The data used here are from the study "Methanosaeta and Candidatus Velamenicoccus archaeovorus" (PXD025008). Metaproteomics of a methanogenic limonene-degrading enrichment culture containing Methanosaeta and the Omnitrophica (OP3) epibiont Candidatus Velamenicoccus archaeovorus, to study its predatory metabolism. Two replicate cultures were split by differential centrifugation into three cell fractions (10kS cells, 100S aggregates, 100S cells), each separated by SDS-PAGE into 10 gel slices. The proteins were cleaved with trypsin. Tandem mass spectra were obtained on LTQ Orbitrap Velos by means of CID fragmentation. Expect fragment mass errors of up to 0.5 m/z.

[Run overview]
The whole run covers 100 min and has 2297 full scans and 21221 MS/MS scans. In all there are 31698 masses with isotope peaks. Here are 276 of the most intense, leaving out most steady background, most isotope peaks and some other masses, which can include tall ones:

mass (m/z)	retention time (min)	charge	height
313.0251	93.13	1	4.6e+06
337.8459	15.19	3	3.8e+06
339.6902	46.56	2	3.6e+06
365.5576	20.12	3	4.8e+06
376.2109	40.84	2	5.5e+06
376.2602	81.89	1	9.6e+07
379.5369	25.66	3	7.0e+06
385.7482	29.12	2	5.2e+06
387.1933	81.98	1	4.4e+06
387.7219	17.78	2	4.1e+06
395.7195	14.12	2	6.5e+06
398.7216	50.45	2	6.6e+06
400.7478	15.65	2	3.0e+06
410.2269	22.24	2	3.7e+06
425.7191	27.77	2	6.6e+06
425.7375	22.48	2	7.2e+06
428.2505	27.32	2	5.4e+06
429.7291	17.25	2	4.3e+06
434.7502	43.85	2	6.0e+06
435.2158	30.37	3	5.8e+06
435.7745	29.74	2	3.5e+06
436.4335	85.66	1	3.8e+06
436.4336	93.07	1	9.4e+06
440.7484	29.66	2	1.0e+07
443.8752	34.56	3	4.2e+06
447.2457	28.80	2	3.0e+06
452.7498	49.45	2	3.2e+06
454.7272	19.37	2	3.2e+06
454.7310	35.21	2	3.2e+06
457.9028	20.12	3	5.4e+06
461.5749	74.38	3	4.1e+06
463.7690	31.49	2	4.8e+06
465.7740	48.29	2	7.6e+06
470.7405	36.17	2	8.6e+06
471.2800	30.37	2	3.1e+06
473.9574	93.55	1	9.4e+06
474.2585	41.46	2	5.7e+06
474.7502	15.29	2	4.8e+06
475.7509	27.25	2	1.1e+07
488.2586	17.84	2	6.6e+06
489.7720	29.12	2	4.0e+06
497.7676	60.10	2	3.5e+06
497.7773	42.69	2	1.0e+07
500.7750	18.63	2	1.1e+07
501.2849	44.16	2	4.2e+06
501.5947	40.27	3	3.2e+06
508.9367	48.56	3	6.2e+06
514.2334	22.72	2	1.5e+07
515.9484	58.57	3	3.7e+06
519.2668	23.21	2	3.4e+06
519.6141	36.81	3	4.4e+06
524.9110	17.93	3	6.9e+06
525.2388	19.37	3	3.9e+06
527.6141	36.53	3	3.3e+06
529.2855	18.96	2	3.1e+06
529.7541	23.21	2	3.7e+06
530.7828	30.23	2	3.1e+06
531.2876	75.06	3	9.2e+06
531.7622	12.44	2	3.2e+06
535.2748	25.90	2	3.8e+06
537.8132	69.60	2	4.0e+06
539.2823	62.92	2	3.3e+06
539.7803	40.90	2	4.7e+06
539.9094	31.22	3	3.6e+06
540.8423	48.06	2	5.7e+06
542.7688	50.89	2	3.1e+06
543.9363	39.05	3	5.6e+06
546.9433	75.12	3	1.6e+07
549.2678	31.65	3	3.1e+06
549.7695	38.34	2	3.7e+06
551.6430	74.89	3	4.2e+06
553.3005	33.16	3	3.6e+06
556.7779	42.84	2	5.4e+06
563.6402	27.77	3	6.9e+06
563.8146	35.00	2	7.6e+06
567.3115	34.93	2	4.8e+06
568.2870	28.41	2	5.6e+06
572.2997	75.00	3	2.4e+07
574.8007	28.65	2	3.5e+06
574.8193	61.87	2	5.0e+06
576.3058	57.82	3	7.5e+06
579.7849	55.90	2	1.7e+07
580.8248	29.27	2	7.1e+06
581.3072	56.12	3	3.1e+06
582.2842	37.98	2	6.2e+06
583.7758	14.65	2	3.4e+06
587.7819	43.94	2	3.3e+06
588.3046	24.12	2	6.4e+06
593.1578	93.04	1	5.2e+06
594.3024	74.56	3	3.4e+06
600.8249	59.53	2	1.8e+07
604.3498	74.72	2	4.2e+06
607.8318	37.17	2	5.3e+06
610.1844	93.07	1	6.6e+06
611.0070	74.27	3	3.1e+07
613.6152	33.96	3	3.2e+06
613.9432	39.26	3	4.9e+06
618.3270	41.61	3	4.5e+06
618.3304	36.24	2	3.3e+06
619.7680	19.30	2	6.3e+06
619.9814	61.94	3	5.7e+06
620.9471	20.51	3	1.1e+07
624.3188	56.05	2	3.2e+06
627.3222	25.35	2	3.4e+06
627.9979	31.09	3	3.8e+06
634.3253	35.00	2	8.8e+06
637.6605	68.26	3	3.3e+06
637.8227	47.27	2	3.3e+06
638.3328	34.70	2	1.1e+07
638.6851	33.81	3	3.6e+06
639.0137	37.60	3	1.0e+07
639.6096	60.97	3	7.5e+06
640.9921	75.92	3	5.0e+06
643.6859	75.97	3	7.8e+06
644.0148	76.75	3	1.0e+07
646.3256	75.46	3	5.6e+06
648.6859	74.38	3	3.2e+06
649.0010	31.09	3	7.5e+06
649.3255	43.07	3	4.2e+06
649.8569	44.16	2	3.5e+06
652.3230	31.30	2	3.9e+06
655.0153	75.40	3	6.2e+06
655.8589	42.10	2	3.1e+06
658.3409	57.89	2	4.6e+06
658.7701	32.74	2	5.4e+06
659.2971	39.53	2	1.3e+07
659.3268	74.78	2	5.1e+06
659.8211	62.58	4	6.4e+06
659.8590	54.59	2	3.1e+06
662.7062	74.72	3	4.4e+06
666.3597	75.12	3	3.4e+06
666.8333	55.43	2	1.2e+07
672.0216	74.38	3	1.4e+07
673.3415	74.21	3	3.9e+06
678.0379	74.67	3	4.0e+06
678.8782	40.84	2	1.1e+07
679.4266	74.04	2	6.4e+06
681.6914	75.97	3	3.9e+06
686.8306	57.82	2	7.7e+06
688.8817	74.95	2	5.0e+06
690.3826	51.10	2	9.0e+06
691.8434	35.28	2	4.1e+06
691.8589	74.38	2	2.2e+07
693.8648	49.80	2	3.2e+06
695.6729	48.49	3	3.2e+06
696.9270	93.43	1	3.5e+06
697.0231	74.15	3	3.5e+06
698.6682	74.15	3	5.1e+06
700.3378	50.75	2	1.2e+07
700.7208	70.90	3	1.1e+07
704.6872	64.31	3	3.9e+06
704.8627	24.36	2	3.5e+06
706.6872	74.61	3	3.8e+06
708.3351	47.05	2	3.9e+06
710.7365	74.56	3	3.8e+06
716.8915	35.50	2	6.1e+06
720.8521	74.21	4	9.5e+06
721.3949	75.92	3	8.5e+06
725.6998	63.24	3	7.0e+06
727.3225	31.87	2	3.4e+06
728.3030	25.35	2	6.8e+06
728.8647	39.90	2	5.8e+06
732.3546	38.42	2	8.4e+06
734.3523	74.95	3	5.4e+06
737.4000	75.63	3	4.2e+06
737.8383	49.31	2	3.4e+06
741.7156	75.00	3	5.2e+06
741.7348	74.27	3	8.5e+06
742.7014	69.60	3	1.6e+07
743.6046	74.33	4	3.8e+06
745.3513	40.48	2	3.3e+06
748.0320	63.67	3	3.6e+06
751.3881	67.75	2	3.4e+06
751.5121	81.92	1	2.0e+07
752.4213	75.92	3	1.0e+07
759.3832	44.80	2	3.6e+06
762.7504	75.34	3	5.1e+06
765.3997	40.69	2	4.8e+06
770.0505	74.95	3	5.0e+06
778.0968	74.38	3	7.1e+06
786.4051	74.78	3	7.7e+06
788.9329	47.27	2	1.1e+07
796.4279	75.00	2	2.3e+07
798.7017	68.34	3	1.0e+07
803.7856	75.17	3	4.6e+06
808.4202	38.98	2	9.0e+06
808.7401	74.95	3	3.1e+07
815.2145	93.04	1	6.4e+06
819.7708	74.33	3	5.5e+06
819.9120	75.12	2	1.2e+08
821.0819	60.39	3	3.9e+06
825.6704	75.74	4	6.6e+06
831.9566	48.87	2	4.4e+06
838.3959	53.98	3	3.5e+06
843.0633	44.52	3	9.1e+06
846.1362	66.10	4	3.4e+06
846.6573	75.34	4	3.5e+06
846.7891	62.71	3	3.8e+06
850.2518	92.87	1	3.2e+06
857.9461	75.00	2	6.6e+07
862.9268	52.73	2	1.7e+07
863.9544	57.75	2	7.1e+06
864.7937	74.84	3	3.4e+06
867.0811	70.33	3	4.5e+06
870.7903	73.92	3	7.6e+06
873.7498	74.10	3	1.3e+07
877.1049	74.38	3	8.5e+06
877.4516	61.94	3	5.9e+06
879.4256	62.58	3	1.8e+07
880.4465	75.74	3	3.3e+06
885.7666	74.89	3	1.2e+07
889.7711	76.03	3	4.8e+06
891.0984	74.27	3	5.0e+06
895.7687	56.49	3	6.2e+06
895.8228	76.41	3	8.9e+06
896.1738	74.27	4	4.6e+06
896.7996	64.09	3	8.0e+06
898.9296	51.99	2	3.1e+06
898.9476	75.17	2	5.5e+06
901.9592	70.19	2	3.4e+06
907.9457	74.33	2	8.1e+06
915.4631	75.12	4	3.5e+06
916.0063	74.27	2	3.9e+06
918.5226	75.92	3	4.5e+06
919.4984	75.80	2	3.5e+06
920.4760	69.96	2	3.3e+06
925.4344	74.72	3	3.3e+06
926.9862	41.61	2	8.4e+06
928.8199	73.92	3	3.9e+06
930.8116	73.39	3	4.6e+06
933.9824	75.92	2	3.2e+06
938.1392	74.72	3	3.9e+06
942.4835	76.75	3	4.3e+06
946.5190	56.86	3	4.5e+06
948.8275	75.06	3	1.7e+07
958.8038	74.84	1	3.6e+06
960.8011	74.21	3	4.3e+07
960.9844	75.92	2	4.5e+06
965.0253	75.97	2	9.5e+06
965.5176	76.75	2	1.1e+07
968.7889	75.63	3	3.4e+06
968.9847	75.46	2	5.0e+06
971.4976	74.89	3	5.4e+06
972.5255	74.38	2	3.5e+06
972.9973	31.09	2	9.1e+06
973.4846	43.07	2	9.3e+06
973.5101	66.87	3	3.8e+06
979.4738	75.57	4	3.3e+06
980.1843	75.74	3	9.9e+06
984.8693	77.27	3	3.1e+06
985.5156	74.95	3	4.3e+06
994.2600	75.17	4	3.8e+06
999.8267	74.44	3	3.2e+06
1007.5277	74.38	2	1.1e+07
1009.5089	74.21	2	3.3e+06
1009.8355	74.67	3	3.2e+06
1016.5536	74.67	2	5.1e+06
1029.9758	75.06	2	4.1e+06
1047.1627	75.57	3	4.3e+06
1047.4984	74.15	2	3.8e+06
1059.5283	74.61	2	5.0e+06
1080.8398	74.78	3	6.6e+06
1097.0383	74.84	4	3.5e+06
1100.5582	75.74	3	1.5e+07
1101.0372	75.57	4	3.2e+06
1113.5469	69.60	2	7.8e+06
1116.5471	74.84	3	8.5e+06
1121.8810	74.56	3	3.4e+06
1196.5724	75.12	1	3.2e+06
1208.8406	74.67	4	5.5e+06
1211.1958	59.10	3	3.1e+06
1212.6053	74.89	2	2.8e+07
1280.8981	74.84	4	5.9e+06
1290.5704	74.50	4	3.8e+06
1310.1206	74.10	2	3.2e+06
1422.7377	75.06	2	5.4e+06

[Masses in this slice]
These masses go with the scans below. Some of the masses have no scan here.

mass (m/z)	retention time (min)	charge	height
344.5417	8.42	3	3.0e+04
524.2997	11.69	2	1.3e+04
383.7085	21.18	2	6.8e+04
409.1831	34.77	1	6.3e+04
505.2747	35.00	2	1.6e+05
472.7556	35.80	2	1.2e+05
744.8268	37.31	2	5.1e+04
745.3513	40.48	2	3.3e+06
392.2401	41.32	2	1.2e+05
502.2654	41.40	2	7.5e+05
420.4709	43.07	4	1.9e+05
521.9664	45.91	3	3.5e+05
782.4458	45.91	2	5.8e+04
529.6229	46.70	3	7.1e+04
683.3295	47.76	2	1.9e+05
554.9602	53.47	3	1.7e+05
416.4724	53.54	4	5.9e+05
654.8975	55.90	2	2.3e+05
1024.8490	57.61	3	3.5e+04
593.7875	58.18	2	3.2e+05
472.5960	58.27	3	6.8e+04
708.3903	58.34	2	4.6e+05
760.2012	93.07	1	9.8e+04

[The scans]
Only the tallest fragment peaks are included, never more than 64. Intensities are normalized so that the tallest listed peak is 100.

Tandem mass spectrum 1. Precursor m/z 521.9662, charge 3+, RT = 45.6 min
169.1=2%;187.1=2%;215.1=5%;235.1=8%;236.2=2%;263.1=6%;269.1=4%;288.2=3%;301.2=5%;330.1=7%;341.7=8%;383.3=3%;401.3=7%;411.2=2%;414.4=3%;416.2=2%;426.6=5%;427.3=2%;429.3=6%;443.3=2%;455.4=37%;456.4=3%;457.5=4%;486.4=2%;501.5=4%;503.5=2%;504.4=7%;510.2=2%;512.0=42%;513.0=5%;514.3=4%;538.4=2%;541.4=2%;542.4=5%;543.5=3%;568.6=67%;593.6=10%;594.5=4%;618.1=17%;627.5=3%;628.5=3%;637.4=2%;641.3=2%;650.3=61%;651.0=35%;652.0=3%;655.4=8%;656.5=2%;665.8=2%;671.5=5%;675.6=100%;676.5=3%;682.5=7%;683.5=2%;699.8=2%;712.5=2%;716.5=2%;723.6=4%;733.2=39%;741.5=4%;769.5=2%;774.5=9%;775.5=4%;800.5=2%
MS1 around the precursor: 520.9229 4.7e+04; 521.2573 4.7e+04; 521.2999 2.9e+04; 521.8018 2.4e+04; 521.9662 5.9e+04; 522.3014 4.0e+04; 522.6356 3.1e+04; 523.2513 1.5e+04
Assignments:
215.1  b(2)
330.1  b(3)
411.2  b(4)-H2O
429.3  b(4)
455.4  y(9)++
512.0  y(10)++
542.4  b(5)
568.6  y(11)++
618.1  y(12)++
655.4  b(6)
656.5  b(6) isotope
675.6  y(13)++
682.5  y(6)
683.5  y(6) isotope
712.5  b(7)
733.2  y(14)++
769.5  b(8)
Proposed peptide: VDDVLLGGIPAPNRK
Confidence: very high
Other possibilities: none

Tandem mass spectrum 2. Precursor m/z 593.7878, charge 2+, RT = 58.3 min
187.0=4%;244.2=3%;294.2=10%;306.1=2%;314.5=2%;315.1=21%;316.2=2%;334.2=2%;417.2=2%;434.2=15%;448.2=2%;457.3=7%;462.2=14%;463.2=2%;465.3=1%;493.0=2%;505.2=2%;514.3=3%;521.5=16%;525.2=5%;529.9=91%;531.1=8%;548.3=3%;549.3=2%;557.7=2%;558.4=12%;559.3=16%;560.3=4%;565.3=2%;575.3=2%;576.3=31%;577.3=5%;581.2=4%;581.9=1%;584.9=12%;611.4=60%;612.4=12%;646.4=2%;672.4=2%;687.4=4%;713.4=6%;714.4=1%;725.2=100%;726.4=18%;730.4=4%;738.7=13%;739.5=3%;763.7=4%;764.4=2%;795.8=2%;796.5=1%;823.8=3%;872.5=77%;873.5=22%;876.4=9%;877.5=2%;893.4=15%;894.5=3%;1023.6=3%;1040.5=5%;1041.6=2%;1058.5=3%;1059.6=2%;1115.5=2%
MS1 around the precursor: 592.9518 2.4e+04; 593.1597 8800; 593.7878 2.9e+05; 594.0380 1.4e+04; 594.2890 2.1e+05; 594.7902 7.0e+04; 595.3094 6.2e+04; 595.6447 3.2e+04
Assignments:
294.2  y(2)
306.1  y(5)++
315.1  b(3)
434.2  a(4)
457.3  y(3)
462.2  b(4)
463.2  b(4) isotope
514.3  y(4)
529.9  y(8)++
548.3  a(5)
558.4  y(9)++ or b(5)-H2O
559.3  b(5)-NH3
560.3  b(5)-NH3 isotope
576.3  b(5)
577.3  b(5) isotope
584.9  precursor-H2O++
611.4  y(5)
612.4  y(5) isotope
713.4  b(7)-NH3
714.4  b(7)-NH3 isotope
725.2  y(6)
726.4  y(6) isotope
730.4  b(7)
872.5  y(7)
873.5  y(7) isotope
876.4  b(8)-NH3
877.5  b(8)-NH3 isotope
893.4  b(8)
894.5  b(8) isotope
1040.5  b(9)
1058.5  y(8)
1059.6  y(8) isotope
Proposed peptide: AGWFNPGYFK
Confidence: very high
Other possibilities: none

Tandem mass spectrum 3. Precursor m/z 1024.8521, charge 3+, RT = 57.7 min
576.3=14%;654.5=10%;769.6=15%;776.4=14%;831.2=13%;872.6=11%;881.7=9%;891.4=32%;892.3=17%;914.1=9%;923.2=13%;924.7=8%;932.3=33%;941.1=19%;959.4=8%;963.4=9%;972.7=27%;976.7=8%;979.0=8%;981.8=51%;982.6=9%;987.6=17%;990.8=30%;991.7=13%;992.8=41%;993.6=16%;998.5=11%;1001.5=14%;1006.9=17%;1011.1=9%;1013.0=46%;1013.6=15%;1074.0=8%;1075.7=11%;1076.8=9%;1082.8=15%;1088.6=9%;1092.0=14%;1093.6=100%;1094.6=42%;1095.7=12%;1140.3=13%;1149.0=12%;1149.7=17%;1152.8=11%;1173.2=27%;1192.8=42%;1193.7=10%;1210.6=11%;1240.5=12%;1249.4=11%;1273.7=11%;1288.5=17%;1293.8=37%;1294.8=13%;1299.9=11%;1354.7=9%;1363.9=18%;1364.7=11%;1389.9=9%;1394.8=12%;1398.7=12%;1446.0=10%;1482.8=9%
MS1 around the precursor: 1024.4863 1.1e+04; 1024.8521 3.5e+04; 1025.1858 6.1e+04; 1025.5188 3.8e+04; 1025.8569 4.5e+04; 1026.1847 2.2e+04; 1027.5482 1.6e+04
Assignments:
576.3  y(5)
654.5  b(6)
769.6  b(7)
776.4  y(7)
881.7  b(19)-H2O++
891.4  y(8)
892.3  y(8) isotope
932.3  b(20)-H2O++
941.1  b(20)++
981.8  b(21)-H2O++
987.6  b(9)
990.8  b(21)++
992.8  y(9)
993.6  y(9) isotope
1075.7  y(10)-H2O
1076.8  y(10)-H2O isotope
1082.8  b(23)-H2O++
1088.6  b(10)
1092.0  b(23)++
1093.6  y(10)
1094.6  y(10) isotope
1140.3  b(24)-H2O++
1149.0  b(24)++
1152.8  y(24)++
1192.8  y(11)
1193.7  y(11) isotope
1210.6  y(25)++
1249.4  b(26)++
1273.7  b(13)
1288.5  y(27)++
1293.8  y(12)
1294.8  y(12) isotope
1299.9  b(27)++
1363.9  b(28)++
1394.8  y(13)
Proposed peptide: LRDIGVDFATGGAGSSSSTTVTTDSITQSLK
Confidence: very high
Other possibilities: none

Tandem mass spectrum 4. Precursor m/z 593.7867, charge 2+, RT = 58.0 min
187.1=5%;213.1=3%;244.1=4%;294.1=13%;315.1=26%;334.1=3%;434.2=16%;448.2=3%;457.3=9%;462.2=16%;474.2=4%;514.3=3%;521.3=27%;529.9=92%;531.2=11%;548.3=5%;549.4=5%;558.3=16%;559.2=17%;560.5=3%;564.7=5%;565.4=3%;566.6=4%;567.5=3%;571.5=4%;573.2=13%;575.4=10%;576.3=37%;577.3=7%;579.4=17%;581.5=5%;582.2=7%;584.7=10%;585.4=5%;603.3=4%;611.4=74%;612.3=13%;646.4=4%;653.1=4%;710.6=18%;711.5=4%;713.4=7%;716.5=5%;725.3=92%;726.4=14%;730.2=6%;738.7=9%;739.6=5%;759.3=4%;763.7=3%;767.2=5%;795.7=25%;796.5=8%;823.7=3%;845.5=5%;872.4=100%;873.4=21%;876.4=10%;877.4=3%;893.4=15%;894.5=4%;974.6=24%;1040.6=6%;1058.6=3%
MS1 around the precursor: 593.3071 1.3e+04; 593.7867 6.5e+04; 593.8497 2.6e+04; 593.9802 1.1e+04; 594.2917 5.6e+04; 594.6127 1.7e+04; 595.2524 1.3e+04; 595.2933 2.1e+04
The same precursor as scan 2 and at about the same time. Recurring here: that scan's y(2), y(3), y(4), y(5), y(6), y(7), y(8) and y(8)++.
Assignments:
294.1  y(2)
315.1  b(3)
434.2  a(4)
457.3  y(3)
462.2  b(4)
514.3  y(4)
529.9  y(8)++
548.3  a(5)
558.3  b(5)-H2O or y(9)++
559.2  b(5)-NH3
576.3  b(5)
577.3  b(5) isotope
584.7  precursor-H2O++
611.4  y(5)
612.3  y(5) isotope
725.3  y(6)
726.4  y(6) isotope
730.2  b(7)
872.4  y(7)
873.4  y(7) isotope
876.4  b(8)-NH3
877.4  b(8)-NH3 isotope
893.4  b(8)
894.5  b(8) isotope
1058.6  y(8)
Proposed peptide: AGWFNPGYFK
Confidence: very high
Other possibilities: none

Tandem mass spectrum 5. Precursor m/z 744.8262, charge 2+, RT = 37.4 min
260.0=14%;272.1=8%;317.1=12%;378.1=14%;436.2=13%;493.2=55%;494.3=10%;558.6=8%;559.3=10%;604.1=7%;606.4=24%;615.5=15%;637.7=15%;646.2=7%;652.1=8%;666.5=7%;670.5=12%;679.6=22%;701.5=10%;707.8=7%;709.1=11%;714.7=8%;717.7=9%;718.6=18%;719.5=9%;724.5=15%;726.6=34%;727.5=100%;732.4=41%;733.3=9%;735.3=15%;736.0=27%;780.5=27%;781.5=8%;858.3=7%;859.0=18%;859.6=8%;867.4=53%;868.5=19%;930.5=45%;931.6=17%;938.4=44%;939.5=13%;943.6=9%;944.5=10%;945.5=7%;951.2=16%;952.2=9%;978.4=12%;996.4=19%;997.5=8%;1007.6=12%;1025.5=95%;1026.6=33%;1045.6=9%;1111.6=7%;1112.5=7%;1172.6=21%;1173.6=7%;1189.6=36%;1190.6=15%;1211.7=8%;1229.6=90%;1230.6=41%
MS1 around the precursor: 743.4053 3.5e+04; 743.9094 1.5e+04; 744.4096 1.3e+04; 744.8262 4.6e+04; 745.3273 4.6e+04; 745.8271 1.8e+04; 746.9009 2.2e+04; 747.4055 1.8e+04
Assignments:
317.1  b(3)
378.1  y(4)
436.2  a(4)
493.2  y(5)
494.3  y(5) isotope
606.4  y(6)
615.5  y(12)++
679.6  y(13)++
736.0  precursor-H2O++
780.5  y(7)
781.5  y(7) isotope
867.4  y(8)
868.5  y(8) isotope
938.4  y(9)
939.5  y(9) isotope
978.4  b(9)-H2O
996.4  b(9)
997.5  b(9) isotope
1025.5  y(10)
1026.6  y(10) isotope
1111.6  b(10)
1172.6  y(11)
1173.6  y(11) isotope
1229.6  y(12)
1230.6  y(12) isotope
Proposed peptide: MQGFSASC(pam)LN(deam)GSSK
Confidence: very high
Other possibilities: none

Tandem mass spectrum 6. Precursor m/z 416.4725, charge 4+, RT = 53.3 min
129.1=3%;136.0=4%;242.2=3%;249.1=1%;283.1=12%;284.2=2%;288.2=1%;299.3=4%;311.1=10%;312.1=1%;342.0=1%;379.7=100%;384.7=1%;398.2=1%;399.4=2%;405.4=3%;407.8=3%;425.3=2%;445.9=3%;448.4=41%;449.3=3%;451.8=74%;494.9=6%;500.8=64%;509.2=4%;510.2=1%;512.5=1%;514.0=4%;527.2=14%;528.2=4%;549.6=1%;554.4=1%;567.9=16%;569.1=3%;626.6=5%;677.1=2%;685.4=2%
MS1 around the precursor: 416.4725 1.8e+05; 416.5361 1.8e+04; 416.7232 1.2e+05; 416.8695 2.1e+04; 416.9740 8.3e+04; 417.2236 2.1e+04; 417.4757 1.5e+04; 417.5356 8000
Assignments:
283.1  a(2)
299.3  y(7)+++
311.1  b(2)
379.7  y(9)+++
448.4  y(7)++
451.8  y(11)+++
500.8  y(12)+++
509.2  b(4)-H2O
510.2  b(4)-H2O isotope
527.2  b(4)
528.2  b(4) isotope
626.6  y(10)++
Proposed peptide: YFTDLKPIMEHIR
Confidence: very high
Other possibilities: none

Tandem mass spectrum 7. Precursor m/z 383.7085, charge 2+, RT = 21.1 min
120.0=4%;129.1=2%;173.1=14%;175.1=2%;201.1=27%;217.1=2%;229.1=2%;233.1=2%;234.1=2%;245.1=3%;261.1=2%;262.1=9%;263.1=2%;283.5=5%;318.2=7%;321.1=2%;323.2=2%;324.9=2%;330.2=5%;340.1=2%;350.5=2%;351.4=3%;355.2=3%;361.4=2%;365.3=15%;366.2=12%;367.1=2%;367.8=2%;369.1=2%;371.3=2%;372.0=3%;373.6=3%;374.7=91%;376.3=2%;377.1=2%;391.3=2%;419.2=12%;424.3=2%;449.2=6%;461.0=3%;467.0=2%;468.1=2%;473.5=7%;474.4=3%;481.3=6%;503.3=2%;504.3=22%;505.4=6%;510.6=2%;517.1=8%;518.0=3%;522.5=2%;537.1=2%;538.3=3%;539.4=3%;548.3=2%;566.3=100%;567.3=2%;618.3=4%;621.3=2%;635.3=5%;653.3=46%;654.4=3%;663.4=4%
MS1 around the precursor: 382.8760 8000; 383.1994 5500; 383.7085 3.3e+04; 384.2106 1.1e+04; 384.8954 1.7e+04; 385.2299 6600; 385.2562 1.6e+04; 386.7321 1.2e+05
Assignments:
120.0  imm F
173.1  a(2)
201.1  b(2)
318.2  y(3)
330.2  b(3)-H2O
374.7  precursor-H2O++
419.2  y(4)
449.2  b(4)
548.3  y(5)-H2O
566.3  y(5)
567.3  y(5) isotope
635.3  y(6)-H2O
653.3  y(6)
654.4  y(6) isotope
Proposed peptide: ISFTGNK
Confidence: high
Other possibilities: none

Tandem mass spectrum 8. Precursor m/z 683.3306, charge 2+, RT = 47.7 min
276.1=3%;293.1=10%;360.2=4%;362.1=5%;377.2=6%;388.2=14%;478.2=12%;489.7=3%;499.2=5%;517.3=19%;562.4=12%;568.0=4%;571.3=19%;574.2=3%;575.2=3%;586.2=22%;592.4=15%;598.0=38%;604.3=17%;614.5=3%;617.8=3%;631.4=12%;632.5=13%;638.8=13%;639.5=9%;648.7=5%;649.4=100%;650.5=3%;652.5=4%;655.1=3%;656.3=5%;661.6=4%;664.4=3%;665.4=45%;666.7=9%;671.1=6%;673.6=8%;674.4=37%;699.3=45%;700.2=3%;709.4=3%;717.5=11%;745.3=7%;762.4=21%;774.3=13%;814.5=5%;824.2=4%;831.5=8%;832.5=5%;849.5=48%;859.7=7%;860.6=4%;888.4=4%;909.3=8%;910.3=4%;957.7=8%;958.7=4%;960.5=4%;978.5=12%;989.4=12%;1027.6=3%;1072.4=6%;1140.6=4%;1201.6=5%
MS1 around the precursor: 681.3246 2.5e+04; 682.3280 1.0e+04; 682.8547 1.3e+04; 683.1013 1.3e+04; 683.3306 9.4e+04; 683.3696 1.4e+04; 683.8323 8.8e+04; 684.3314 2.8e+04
Assignments:
276.1  y(2)
377.2  y(3)
388.2  b(3)
478.2  y(4)
489.7  y(9)++
499.2  b(4)-H2O
517.3  b(4)
562.4  y(10)-H2O++
571.3  y(10)++
575.2  y(5)-NH3
586.2  b(5)-H2O
592.4  y(5)
604.3  b(5)
631.4  y(6)-H2O
649.4  y(6)
650.5  y(6) isotope
674.4  precursor-H2O++
699.3  b(6)-H2O
700.2  b(6)-H2O isotope
717.5  b(6)
745.3  y(7)-NH3
762.4  y(7)
774.3  b(7)
831.5  y(8)-H2O
849.5  y(8)
888.4  b(8)
960.5  y(9)-H2O
978.5  y(9)
989.4  b(9)
1201.6  b(11)-H2O
Proposed peptide: (pyro)-QLYESLGNTTEK
Confidence: very high
Other possibilities: none

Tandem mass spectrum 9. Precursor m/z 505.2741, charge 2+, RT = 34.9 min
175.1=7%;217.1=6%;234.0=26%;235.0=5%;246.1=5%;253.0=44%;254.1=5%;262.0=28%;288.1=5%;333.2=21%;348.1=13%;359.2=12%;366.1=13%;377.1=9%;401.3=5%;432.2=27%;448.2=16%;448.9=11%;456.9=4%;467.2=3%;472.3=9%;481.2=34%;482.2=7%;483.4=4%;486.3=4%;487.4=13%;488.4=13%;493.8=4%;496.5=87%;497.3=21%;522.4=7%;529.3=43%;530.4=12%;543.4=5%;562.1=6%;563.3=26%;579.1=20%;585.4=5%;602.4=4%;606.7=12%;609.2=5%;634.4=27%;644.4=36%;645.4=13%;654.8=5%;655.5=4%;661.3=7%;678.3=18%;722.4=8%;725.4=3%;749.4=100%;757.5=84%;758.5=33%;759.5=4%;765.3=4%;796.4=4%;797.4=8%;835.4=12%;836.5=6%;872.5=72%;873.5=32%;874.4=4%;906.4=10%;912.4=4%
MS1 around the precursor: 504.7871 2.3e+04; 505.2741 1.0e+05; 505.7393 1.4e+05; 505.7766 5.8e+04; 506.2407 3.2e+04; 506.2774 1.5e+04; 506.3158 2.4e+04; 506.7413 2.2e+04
Assignments:
175.1  y(1)
253.0  b(2)
288.1  y(2)
348.1  b(3)-H2O
366.1  b(3)
401.3  y(3)
481.2  b(4)
482.2  b(4) isotope
496.5  precursor-H2O++
529.3  y(4)
530.4  y(4) isotope
609.2  b(5)
644.4  y(5)
645.4  y(5) isotope
722.4  b(6)
757.5  y(6)
758.5  y(6) isotope
835.4  b(7)
836.5  b(7) isotope
872.5  y(7)
873.5  y(7) isotope
Proposed peptide: HDIDQLLR
Confidence: very high
Other possibilities: none

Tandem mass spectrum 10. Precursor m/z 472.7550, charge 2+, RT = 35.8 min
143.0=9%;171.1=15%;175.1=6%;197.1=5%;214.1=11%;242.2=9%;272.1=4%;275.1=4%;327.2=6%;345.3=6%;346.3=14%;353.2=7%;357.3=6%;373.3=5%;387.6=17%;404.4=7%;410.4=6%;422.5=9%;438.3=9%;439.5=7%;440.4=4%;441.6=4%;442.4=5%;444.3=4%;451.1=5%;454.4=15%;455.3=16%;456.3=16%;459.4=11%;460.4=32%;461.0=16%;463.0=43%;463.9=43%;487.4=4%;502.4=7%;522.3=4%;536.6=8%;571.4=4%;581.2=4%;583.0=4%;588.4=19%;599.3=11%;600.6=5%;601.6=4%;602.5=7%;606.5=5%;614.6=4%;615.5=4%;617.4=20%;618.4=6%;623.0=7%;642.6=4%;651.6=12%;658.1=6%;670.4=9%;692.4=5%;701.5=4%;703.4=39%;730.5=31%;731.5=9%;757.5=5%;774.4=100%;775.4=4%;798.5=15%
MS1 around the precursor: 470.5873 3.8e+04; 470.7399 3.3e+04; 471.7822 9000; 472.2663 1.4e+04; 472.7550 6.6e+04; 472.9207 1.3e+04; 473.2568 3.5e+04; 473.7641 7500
Assignments:
143.0  a(2)
171.1  b(2)
214.1  a(3)
242.2  b(3)
275.1  y(2)
346.3  y(3)
357.3  b(4)
442.4  y(4)-NH3
444.3  y(8)++
459.4  y(4)
463.9  precursor-H2O++
588.4  y(5)
599.3  b(6)
670.4  b(7)
703.4  y(6)
757.5  y(7)-NH3
774.4  y(7)
775.4  y(7) isotope
798.5  b(8)
Proposed peptide: GLADELAQK
Confidence: very high
Other possibilities: none

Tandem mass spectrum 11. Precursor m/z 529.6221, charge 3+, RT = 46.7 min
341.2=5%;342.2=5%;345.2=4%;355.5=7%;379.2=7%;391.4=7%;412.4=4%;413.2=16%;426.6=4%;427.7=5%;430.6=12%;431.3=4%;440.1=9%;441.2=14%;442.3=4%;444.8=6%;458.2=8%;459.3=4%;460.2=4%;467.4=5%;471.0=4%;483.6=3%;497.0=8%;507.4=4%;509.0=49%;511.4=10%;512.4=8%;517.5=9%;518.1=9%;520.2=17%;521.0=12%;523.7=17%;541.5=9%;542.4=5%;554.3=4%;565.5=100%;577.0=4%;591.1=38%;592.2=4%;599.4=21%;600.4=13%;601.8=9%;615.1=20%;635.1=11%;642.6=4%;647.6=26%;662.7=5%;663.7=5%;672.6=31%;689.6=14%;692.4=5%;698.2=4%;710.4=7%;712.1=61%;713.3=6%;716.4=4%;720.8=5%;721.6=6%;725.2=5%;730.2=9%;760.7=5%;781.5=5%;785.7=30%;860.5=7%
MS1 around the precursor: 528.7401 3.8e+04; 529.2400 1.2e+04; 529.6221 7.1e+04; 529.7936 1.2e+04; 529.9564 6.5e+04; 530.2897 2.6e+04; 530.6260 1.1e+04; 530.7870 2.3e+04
Assignments:
430.6  y(7)++
440.1  b(4)-H2O
441.2  b(4)-NH3
442.3  b(4)-NH3 isotope
458.2  b(4)
509.0  y(8)++
523.7  precursor-H2O+++
565.5  y(9)++
591.1  b(10)-H2O++
615.1  y(10)++
672.6  y(11)++
712.1  b(12)-H2O++
730.2  y(12)++
860.5  y(7)
Proposed peptide: QDDVLRPQFVIEK
Confidence: very high
Other possibilities: none

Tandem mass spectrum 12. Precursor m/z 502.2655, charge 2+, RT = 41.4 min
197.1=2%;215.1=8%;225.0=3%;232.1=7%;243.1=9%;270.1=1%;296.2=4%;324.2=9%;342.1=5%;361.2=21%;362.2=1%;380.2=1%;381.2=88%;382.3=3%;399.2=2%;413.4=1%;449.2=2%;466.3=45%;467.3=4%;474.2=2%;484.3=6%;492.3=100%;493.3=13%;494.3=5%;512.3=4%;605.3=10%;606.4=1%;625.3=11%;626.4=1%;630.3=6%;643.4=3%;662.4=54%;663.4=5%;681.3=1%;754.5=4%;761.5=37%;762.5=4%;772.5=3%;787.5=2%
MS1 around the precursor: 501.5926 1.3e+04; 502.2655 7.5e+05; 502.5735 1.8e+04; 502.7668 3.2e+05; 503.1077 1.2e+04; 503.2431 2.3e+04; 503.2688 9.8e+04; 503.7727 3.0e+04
Assignments:
225.0  b(2)-H2O
232.1  y(2)
243.1  b(2)
324.2  b(3)-H2O
342.1  b(3)
361.2  y(3)
362.2  y(3) isotope
381.2  y(7)++ or b(4)-H2O
399.2  b(4)
474.2  y(4)-H2O
484.3  a(5)
492.3  y(4)
512.3  b(5)
605.3  y(5)
606.4  y(5) isotope
625.3  b(6)-H2O
626.4  b(6)-H2O isotope
643.4  b(6)
662.4  y(6)
663.4  y(6) isotope
754.5  b(7)-H2O
761.5  y(7)
762.5  y(7) isotope
772.5  b(7)
Proposed peptide: EIVGLMEGR
Confidence: very high
Other possibilities: none

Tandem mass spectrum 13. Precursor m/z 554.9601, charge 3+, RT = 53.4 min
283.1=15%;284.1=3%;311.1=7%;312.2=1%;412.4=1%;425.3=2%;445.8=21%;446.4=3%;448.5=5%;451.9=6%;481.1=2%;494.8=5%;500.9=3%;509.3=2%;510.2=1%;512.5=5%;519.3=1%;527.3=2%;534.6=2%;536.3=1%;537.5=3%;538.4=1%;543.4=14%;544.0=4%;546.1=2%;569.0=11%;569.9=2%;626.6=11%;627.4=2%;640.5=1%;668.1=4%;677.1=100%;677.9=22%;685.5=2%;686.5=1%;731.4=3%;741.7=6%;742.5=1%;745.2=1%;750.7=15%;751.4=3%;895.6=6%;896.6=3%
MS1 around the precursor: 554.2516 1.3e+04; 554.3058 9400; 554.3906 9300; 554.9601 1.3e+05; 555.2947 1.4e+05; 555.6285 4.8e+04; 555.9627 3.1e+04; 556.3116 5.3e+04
The same neutral mass as scan 6, at another charge and at about the same time. The peaks in common include scan 6's b(2), y(7)++ and y(10)++.
Assignments:
283.1  a(2)
311.1  b(2)
425.3  y(3)
445.8  y(11)-H2O+++
448.5  y(7)++
509.3  b(4)-H2O
512.5  y(8)++
569.0  y(9)++
626.6  y(10)++
677.1  y(11)++
685.5  y(5)
686.5  y(5) isotope
750.7  y(12)++
895.6  y(7)
896.6  y(7) isotope
Proposed peptide: YFTDLKPIMEHIR
Confidence: very high
Other possibilities: none

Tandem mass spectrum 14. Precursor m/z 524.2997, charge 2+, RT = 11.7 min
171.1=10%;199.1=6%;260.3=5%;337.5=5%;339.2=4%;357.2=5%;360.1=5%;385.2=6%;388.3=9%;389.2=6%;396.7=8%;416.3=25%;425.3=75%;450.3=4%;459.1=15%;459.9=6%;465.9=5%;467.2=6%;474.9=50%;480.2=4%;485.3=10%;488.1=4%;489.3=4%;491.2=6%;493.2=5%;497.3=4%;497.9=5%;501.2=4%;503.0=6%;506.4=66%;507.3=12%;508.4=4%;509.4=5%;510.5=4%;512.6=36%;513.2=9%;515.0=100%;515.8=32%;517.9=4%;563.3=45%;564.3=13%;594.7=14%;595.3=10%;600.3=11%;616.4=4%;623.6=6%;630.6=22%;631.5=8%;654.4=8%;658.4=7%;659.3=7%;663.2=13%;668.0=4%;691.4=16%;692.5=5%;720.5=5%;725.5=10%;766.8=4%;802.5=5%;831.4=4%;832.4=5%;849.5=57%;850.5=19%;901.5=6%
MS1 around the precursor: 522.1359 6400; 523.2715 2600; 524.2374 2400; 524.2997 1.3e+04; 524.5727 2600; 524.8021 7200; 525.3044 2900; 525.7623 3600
Assignments:
171.1  a(2)
199.1  b(2)
339.2  b(4)-H2O
357.2  b(4)
416.3  y(7)-H2O++
425.3  y(7)++
467.2  b(5)-H2O
474.9  y(8)++
485.3  b(5)
515.0  precursor-H2O++
563.3  y(4)
691.4  y(5)
692.5  y(5) isotope
831.4  y(7)-H2O
832.4  y(7)-NH3
849.5  y(7)
850.5  y(7) isotope
Proposed peptide: VVGTQPYKR
Confidence: very high
Other possibilities: none

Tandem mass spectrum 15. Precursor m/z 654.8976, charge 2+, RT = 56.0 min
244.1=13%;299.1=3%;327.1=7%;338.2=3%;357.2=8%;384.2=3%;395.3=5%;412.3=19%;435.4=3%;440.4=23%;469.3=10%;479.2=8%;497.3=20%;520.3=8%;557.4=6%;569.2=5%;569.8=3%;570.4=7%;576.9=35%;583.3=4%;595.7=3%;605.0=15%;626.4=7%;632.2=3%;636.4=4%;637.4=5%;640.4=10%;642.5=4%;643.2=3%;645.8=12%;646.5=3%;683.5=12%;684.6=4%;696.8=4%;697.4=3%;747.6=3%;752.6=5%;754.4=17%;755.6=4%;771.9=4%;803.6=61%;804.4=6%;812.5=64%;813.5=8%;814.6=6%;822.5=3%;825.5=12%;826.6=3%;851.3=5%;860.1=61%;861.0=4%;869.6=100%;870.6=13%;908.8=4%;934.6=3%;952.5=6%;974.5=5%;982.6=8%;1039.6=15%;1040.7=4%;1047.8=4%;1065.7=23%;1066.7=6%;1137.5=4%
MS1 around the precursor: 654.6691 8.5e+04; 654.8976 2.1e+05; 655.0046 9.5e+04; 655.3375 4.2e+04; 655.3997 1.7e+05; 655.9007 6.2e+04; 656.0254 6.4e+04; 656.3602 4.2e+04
Assignments:
244.1  y(2)
299.1  a(4)
327.1  b(4)
357.2  y(3)
412.3  a(5)
435.4  y(9)++
440.4  b(5)
469.3  a(6)
497.3  b(6)
520.3  y(11)++
557.4  y(5)
576.9  y(12)++
645.8  precursor-H2O++
697.4  y(7)-H2O
752.6  b(9)
812.5  y(8)
813.5  y(8) isotope
869.6  y(9)
870.6  y(9) isotope
934.6  b(11)-H2O
952.5  b(11)
982.6  y(10)
1039.6  y(11)
1040.7  y(11) isotope
1065.7  b(12)
1066.7  b(12) isotope
Proposed peptide: GVLGLGPSASILPK
Confidence: very high
Other possibilities: none

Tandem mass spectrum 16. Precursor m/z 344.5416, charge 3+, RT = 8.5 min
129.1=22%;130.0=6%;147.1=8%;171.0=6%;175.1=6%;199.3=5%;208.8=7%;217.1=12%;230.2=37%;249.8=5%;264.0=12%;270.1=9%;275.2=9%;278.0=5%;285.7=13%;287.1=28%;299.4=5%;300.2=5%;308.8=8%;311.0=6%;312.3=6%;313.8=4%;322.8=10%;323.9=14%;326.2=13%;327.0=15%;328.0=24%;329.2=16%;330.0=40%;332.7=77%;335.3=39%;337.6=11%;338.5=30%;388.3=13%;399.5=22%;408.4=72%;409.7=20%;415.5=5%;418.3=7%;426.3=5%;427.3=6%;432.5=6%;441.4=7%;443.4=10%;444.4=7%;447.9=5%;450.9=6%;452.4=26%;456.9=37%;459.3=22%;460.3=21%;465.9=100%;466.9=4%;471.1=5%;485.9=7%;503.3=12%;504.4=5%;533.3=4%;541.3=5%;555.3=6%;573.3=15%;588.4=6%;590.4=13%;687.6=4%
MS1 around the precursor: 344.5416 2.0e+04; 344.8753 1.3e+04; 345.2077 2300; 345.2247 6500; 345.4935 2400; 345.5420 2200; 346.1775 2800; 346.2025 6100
Assignments:
147.1  y(1)
217.1  b(2)
230.2  y(4)++
275.2  y(2)
287.1  b(5)++
322.8  b(6)++
338.5  precursor-H2O+++
388.3  y(3)
408.4  y(7)++
443.4  b(8)++
459.3  y(4)
465.9  y(8)++
573.3  b(5)
588.4  y(5)
687.6  y(6)
Proposed peptide: TDKVEALKK
Confidence: very high
Other possibilities: none

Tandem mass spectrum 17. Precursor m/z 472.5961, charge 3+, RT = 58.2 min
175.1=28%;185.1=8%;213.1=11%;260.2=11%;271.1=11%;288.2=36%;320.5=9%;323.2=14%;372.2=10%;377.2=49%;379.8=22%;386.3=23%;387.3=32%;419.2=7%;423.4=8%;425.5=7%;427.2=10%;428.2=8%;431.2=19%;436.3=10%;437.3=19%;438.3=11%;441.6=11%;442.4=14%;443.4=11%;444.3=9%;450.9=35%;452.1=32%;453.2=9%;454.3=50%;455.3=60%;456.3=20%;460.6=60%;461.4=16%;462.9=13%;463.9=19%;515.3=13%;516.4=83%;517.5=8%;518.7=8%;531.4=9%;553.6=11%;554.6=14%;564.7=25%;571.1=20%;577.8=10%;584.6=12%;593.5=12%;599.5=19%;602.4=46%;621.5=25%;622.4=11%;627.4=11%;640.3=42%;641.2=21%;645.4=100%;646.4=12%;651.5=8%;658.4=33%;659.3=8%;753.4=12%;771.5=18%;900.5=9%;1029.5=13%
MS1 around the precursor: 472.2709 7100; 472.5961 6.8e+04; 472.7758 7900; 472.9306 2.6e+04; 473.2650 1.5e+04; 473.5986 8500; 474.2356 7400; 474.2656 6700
Assignments:
175.1  y(1)
213.1  b(2)
288.2  y(2)
323.2  y(5)++
377.2  b(8)-H2O++
379.8  y(6)++
386.3  b(8)++
387.3  y(3)
423.4  y(7)++
450.9  b(9)++
515.3  b(10)++
516.4  y(4)
517.5  y(4) isotope
564.7  b(11)++
602.4  y(11)++
621.5  b(12)++
627.4  y(5)-H2O
645.4  y(5)
646.4  y(5) isotope
658.4  b(7)
659.3  b(7) isotope
753.4  b(8)-H2O
771.5  b(8)
900.5  b(9)
1029.5  b(10)
Proposed peptide: VLEGATSLEEVLR
Confidence: very high
Other possibilities: none

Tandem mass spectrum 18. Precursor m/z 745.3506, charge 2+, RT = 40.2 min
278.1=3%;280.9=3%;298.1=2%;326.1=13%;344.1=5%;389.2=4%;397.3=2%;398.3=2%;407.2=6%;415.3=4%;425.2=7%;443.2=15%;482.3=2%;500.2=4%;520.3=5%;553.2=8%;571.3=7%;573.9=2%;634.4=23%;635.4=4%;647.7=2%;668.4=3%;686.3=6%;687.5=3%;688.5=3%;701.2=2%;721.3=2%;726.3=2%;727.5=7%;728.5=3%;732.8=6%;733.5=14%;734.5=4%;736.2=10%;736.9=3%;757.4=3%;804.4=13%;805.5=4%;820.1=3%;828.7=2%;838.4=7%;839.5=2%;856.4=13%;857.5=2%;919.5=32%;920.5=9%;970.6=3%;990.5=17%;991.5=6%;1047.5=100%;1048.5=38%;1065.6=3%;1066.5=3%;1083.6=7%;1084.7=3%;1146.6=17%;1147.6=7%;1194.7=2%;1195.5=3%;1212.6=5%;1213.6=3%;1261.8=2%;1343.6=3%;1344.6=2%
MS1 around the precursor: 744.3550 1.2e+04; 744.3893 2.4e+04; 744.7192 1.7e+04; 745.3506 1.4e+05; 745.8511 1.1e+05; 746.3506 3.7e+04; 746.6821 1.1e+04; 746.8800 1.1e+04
Assignments: none
Proposed peptide: no confident match

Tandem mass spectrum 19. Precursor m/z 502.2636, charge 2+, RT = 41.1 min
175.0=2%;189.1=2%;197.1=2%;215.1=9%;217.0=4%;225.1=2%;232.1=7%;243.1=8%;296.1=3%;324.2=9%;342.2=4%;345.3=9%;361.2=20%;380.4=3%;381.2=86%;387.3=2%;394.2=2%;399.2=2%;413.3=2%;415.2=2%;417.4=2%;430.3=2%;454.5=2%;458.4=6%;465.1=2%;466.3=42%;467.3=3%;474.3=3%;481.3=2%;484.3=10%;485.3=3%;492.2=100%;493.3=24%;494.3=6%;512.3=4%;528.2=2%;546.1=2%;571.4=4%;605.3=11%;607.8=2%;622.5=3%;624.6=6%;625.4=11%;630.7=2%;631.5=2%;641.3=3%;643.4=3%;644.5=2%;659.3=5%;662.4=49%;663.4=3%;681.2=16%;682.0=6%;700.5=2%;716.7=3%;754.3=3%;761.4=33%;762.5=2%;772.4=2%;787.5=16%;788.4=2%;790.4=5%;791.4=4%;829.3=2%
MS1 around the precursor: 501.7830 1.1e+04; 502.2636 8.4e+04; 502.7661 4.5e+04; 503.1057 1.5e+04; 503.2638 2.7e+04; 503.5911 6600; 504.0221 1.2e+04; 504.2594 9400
The same precursor as scan 12 and at about the same time. Shared peaks include that scan's b(6), b(7), y(2), y(3), y(4), y(5), y(6) and y(7).
Assignments:
175.0  y(1)
215.1  a(2) or y(2)-NH3
225.1  b(2)-H2O
232.1  y(2)
243.1  b(2)
324.2  b(3)-H2O
342.2  b(3)
361.2  y(3)
381.2  y(7)++ or b(4)-H2O
399.2  b(4)
474.3  y(4)-H2O
484.3  a(5)
492.2  y(4)
512.3  b(5)
605.3  y(5)
625.4  b(6)-H2O
643.4  b(6)
644.5  b(6) isotope
662.4  y(6)
663.4  y(6) isotope
754.3  b(7)-H2O
761.4  y(7)
762.5  y(7) isotope
772.4  b(7)
Proposed peptide: EIVGLMEGR
Confidence: very high
Other possibilities: none

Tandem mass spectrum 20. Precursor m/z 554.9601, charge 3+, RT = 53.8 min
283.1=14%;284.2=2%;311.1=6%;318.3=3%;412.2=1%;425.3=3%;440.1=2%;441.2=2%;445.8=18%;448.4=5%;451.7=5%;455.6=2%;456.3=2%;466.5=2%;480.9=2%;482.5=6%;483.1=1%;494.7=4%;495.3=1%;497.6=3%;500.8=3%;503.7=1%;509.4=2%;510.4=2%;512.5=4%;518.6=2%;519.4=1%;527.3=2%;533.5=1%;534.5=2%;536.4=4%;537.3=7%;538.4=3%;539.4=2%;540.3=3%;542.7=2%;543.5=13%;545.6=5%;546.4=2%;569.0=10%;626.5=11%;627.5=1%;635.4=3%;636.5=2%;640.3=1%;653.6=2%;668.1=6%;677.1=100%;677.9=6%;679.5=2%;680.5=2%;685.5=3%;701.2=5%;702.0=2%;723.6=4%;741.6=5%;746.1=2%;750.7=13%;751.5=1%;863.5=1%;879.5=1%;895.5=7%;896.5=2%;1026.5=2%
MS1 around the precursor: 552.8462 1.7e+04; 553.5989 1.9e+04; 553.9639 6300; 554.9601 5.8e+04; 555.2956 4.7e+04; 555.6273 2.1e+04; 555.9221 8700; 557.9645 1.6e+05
The same precursor as scan 13 and at about the same time. Recurring here: scan 13's y(5), y(7), y(7)++, y(8)++, y(9)++, y(10)++, y(11)++ and y(12)++.
Assignments:
283.1  a(2)
311.1  b(2)
425.3  y(3)
445.8  y(11)-H2O+++
448.4  y(7)++
512.5  y(8)++
527.3  b(4)
537.3  y(4)-NH3
569.0  y(9)++
626.5  y(10)++
677.1  y(11)++
685.5  y(5)
750.7  y(12)++
895.5  y(7)
896.5  y(7) isotope
Proposed peptide: YFTDLKPIMEHIR
Confidence: very high
Other possibilities: none

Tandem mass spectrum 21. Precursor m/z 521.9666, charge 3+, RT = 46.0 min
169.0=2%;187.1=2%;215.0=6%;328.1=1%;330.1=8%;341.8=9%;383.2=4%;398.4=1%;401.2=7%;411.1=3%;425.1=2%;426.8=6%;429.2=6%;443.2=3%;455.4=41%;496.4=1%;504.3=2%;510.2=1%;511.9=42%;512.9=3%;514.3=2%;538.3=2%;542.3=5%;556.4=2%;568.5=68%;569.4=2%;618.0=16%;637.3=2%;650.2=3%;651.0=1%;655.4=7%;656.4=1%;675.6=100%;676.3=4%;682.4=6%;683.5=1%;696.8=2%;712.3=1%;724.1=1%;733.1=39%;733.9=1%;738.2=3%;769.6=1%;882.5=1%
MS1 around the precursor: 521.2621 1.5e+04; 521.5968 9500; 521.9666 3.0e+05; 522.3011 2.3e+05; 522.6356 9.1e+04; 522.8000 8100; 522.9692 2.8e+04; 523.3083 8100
Same precursor as scan 1 and at about the same time. The peaks in common include that scan's b(7), y(6), y(9)++, y(10)++, y(11)++, y(12)++, y(13)++ and y(14)++.
Assignments:
187.1  a(2)
215.0  b(2)
330.1  b(3)
341.8  y(6)++ or y(10)+++
401.2  a(4)
411.1  b(4)-H2O
426.8  y(8)++
429.2  b(4)
455.4  y(9)++
511.9  y(10)++
542.3  b(5)
568.5  y(11)++
618.0  y(12)++
655.4  b(6)
656.4  b(6) isotope
675.6  y(13)++
682.4  y(6)
683.5  y(6) isotope
712.3  b(7)
733.1  y(14)++
882.5  b(9)
Proposed peptide: VDDVLLGGIPAPNRK
Confidence: very high
Other possibilities: none

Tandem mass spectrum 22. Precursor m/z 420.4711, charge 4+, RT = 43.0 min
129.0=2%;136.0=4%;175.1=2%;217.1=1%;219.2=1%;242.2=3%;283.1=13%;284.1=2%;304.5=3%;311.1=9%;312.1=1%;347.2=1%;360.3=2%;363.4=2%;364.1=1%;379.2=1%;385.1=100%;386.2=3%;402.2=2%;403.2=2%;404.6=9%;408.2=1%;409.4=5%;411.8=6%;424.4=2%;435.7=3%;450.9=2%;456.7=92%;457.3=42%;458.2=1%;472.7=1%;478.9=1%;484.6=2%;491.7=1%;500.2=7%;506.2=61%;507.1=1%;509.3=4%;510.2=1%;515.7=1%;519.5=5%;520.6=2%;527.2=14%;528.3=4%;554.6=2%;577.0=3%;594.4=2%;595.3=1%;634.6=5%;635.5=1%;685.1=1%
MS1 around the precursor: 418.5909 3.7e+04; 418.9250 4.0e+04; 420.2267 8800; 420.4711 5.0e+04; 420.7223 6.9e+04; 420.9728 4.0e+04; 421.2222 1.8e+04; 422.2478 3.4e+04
Compared with scan 6, this peptide measures about 15.99 Da heavier. Recurring here: that scan's b(2) and b(4). Shifted by that mass, divided by the ion's charge: that scan's y(7)++ to 456.7, y(10)++ to 634.6, y(11)+++ to 457.3, y(12)+++ to 506.2.
Assignments:
175.1  y(1)
283.1  a(2)
311.1  b(2)
385.1  b(6)++ or y(9)+++
456.7  y(7)++
457.3  y(11)+++
506.2  y(12)+++
509.3  b(4)-H2O
510.2  b(4)-H2O isotope
527.2  b(4)
528.3  b(4) isotope
577.0  y(9)++
634.6  y(10)++
Proposed peptide: YFTDLKPIM(ox)EHIR
Confidence: very high
Other possibilities: none

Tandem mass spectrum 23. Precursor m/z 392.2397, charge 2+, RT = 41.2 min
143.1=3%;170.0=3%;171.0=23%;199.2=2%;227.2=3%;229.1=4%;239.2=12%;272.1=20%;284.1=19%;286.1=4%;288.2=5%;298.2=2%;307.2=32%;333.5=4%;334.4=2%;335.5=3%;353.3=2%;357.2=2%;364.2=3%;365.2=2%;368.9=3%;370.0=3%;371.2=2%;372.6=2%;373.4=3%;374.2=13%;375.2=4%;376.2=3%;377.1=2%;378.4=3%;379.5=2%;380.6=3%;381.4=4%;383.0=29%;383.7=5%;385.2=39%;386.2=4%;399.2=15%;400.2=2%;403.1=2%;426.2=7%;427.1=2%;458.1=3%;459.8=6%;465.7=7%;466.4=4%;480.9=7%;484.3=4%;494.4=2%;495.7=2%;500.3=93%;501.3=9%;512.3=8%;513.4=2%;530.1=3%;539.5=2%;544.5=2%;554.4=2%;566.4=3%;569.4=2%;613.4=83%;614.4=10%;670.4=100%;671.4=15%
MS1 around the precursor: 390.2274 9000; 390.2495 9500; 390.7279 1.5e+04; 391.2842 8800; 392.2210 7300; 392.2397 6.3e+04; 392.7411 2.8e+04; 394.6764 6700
Assignments:
143.1  a(2)
171.0  b(2)
272.1  y(2)
284.1  b(3)
307.2  y(5)++
371.2  a(4)
383.0  precursor-H2O++
385.2  y(3)
386.2  y(3) isotope
399.2  b(4)
400.2  b(4) isotope
484.3  a(5)
500.3  y(4)
501.3  y(4) isotope
512.3  b(5)
513.4  b(5) isotope
613.4  y(5)
614.4  y(5) isotope
670.4  y(6)
671.4  y(6) isotope
Proposed peptide: IGLDLPR
Confidence: very high
Other possibilities: none

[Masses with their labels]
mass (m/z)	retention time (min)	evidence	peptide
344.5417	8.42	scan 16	TDKVEALKK
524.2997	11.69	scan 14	VVGTQPYKR
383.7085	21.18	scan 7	ISFTGNK
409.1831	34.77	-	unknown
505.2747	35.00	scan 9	HDIDQLLR
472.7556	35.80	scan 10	GLADELAQK
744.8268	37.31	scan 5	MQGFSASC(pam)LN(deam)GSSK
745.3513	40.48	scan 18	unknown
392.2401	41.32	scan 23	IGLDLPR
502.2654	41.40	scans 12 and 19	EIVGLMEGR
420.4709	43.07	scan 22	YFTDLKPIM(ox)EHIR
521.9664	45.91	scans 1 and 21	VDDVLLGGIPAPNRK
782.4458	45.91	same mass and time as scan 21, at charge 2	VDDVLLGGIPAPNRK
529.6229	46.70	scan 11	QDDVLRPQFVIEK
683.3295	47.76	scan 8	(pyro)-QLYESLGNTTEK
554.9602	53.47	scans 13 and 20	YFTDLKPIMEHIR
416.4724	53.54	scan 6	YFTDLKPIMEHIR
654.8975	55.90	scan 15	GVLGLGPSASILPK
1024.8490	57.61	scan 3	LRDIGVDFATGGAGSSSSTTVTTDSITQSLK
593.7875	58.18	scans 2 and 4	AGWFNPGYFK
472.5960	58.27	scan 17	VLEGATSLEEVLR
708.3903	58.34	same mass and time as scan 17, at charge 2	VLEGATSLEEVLR
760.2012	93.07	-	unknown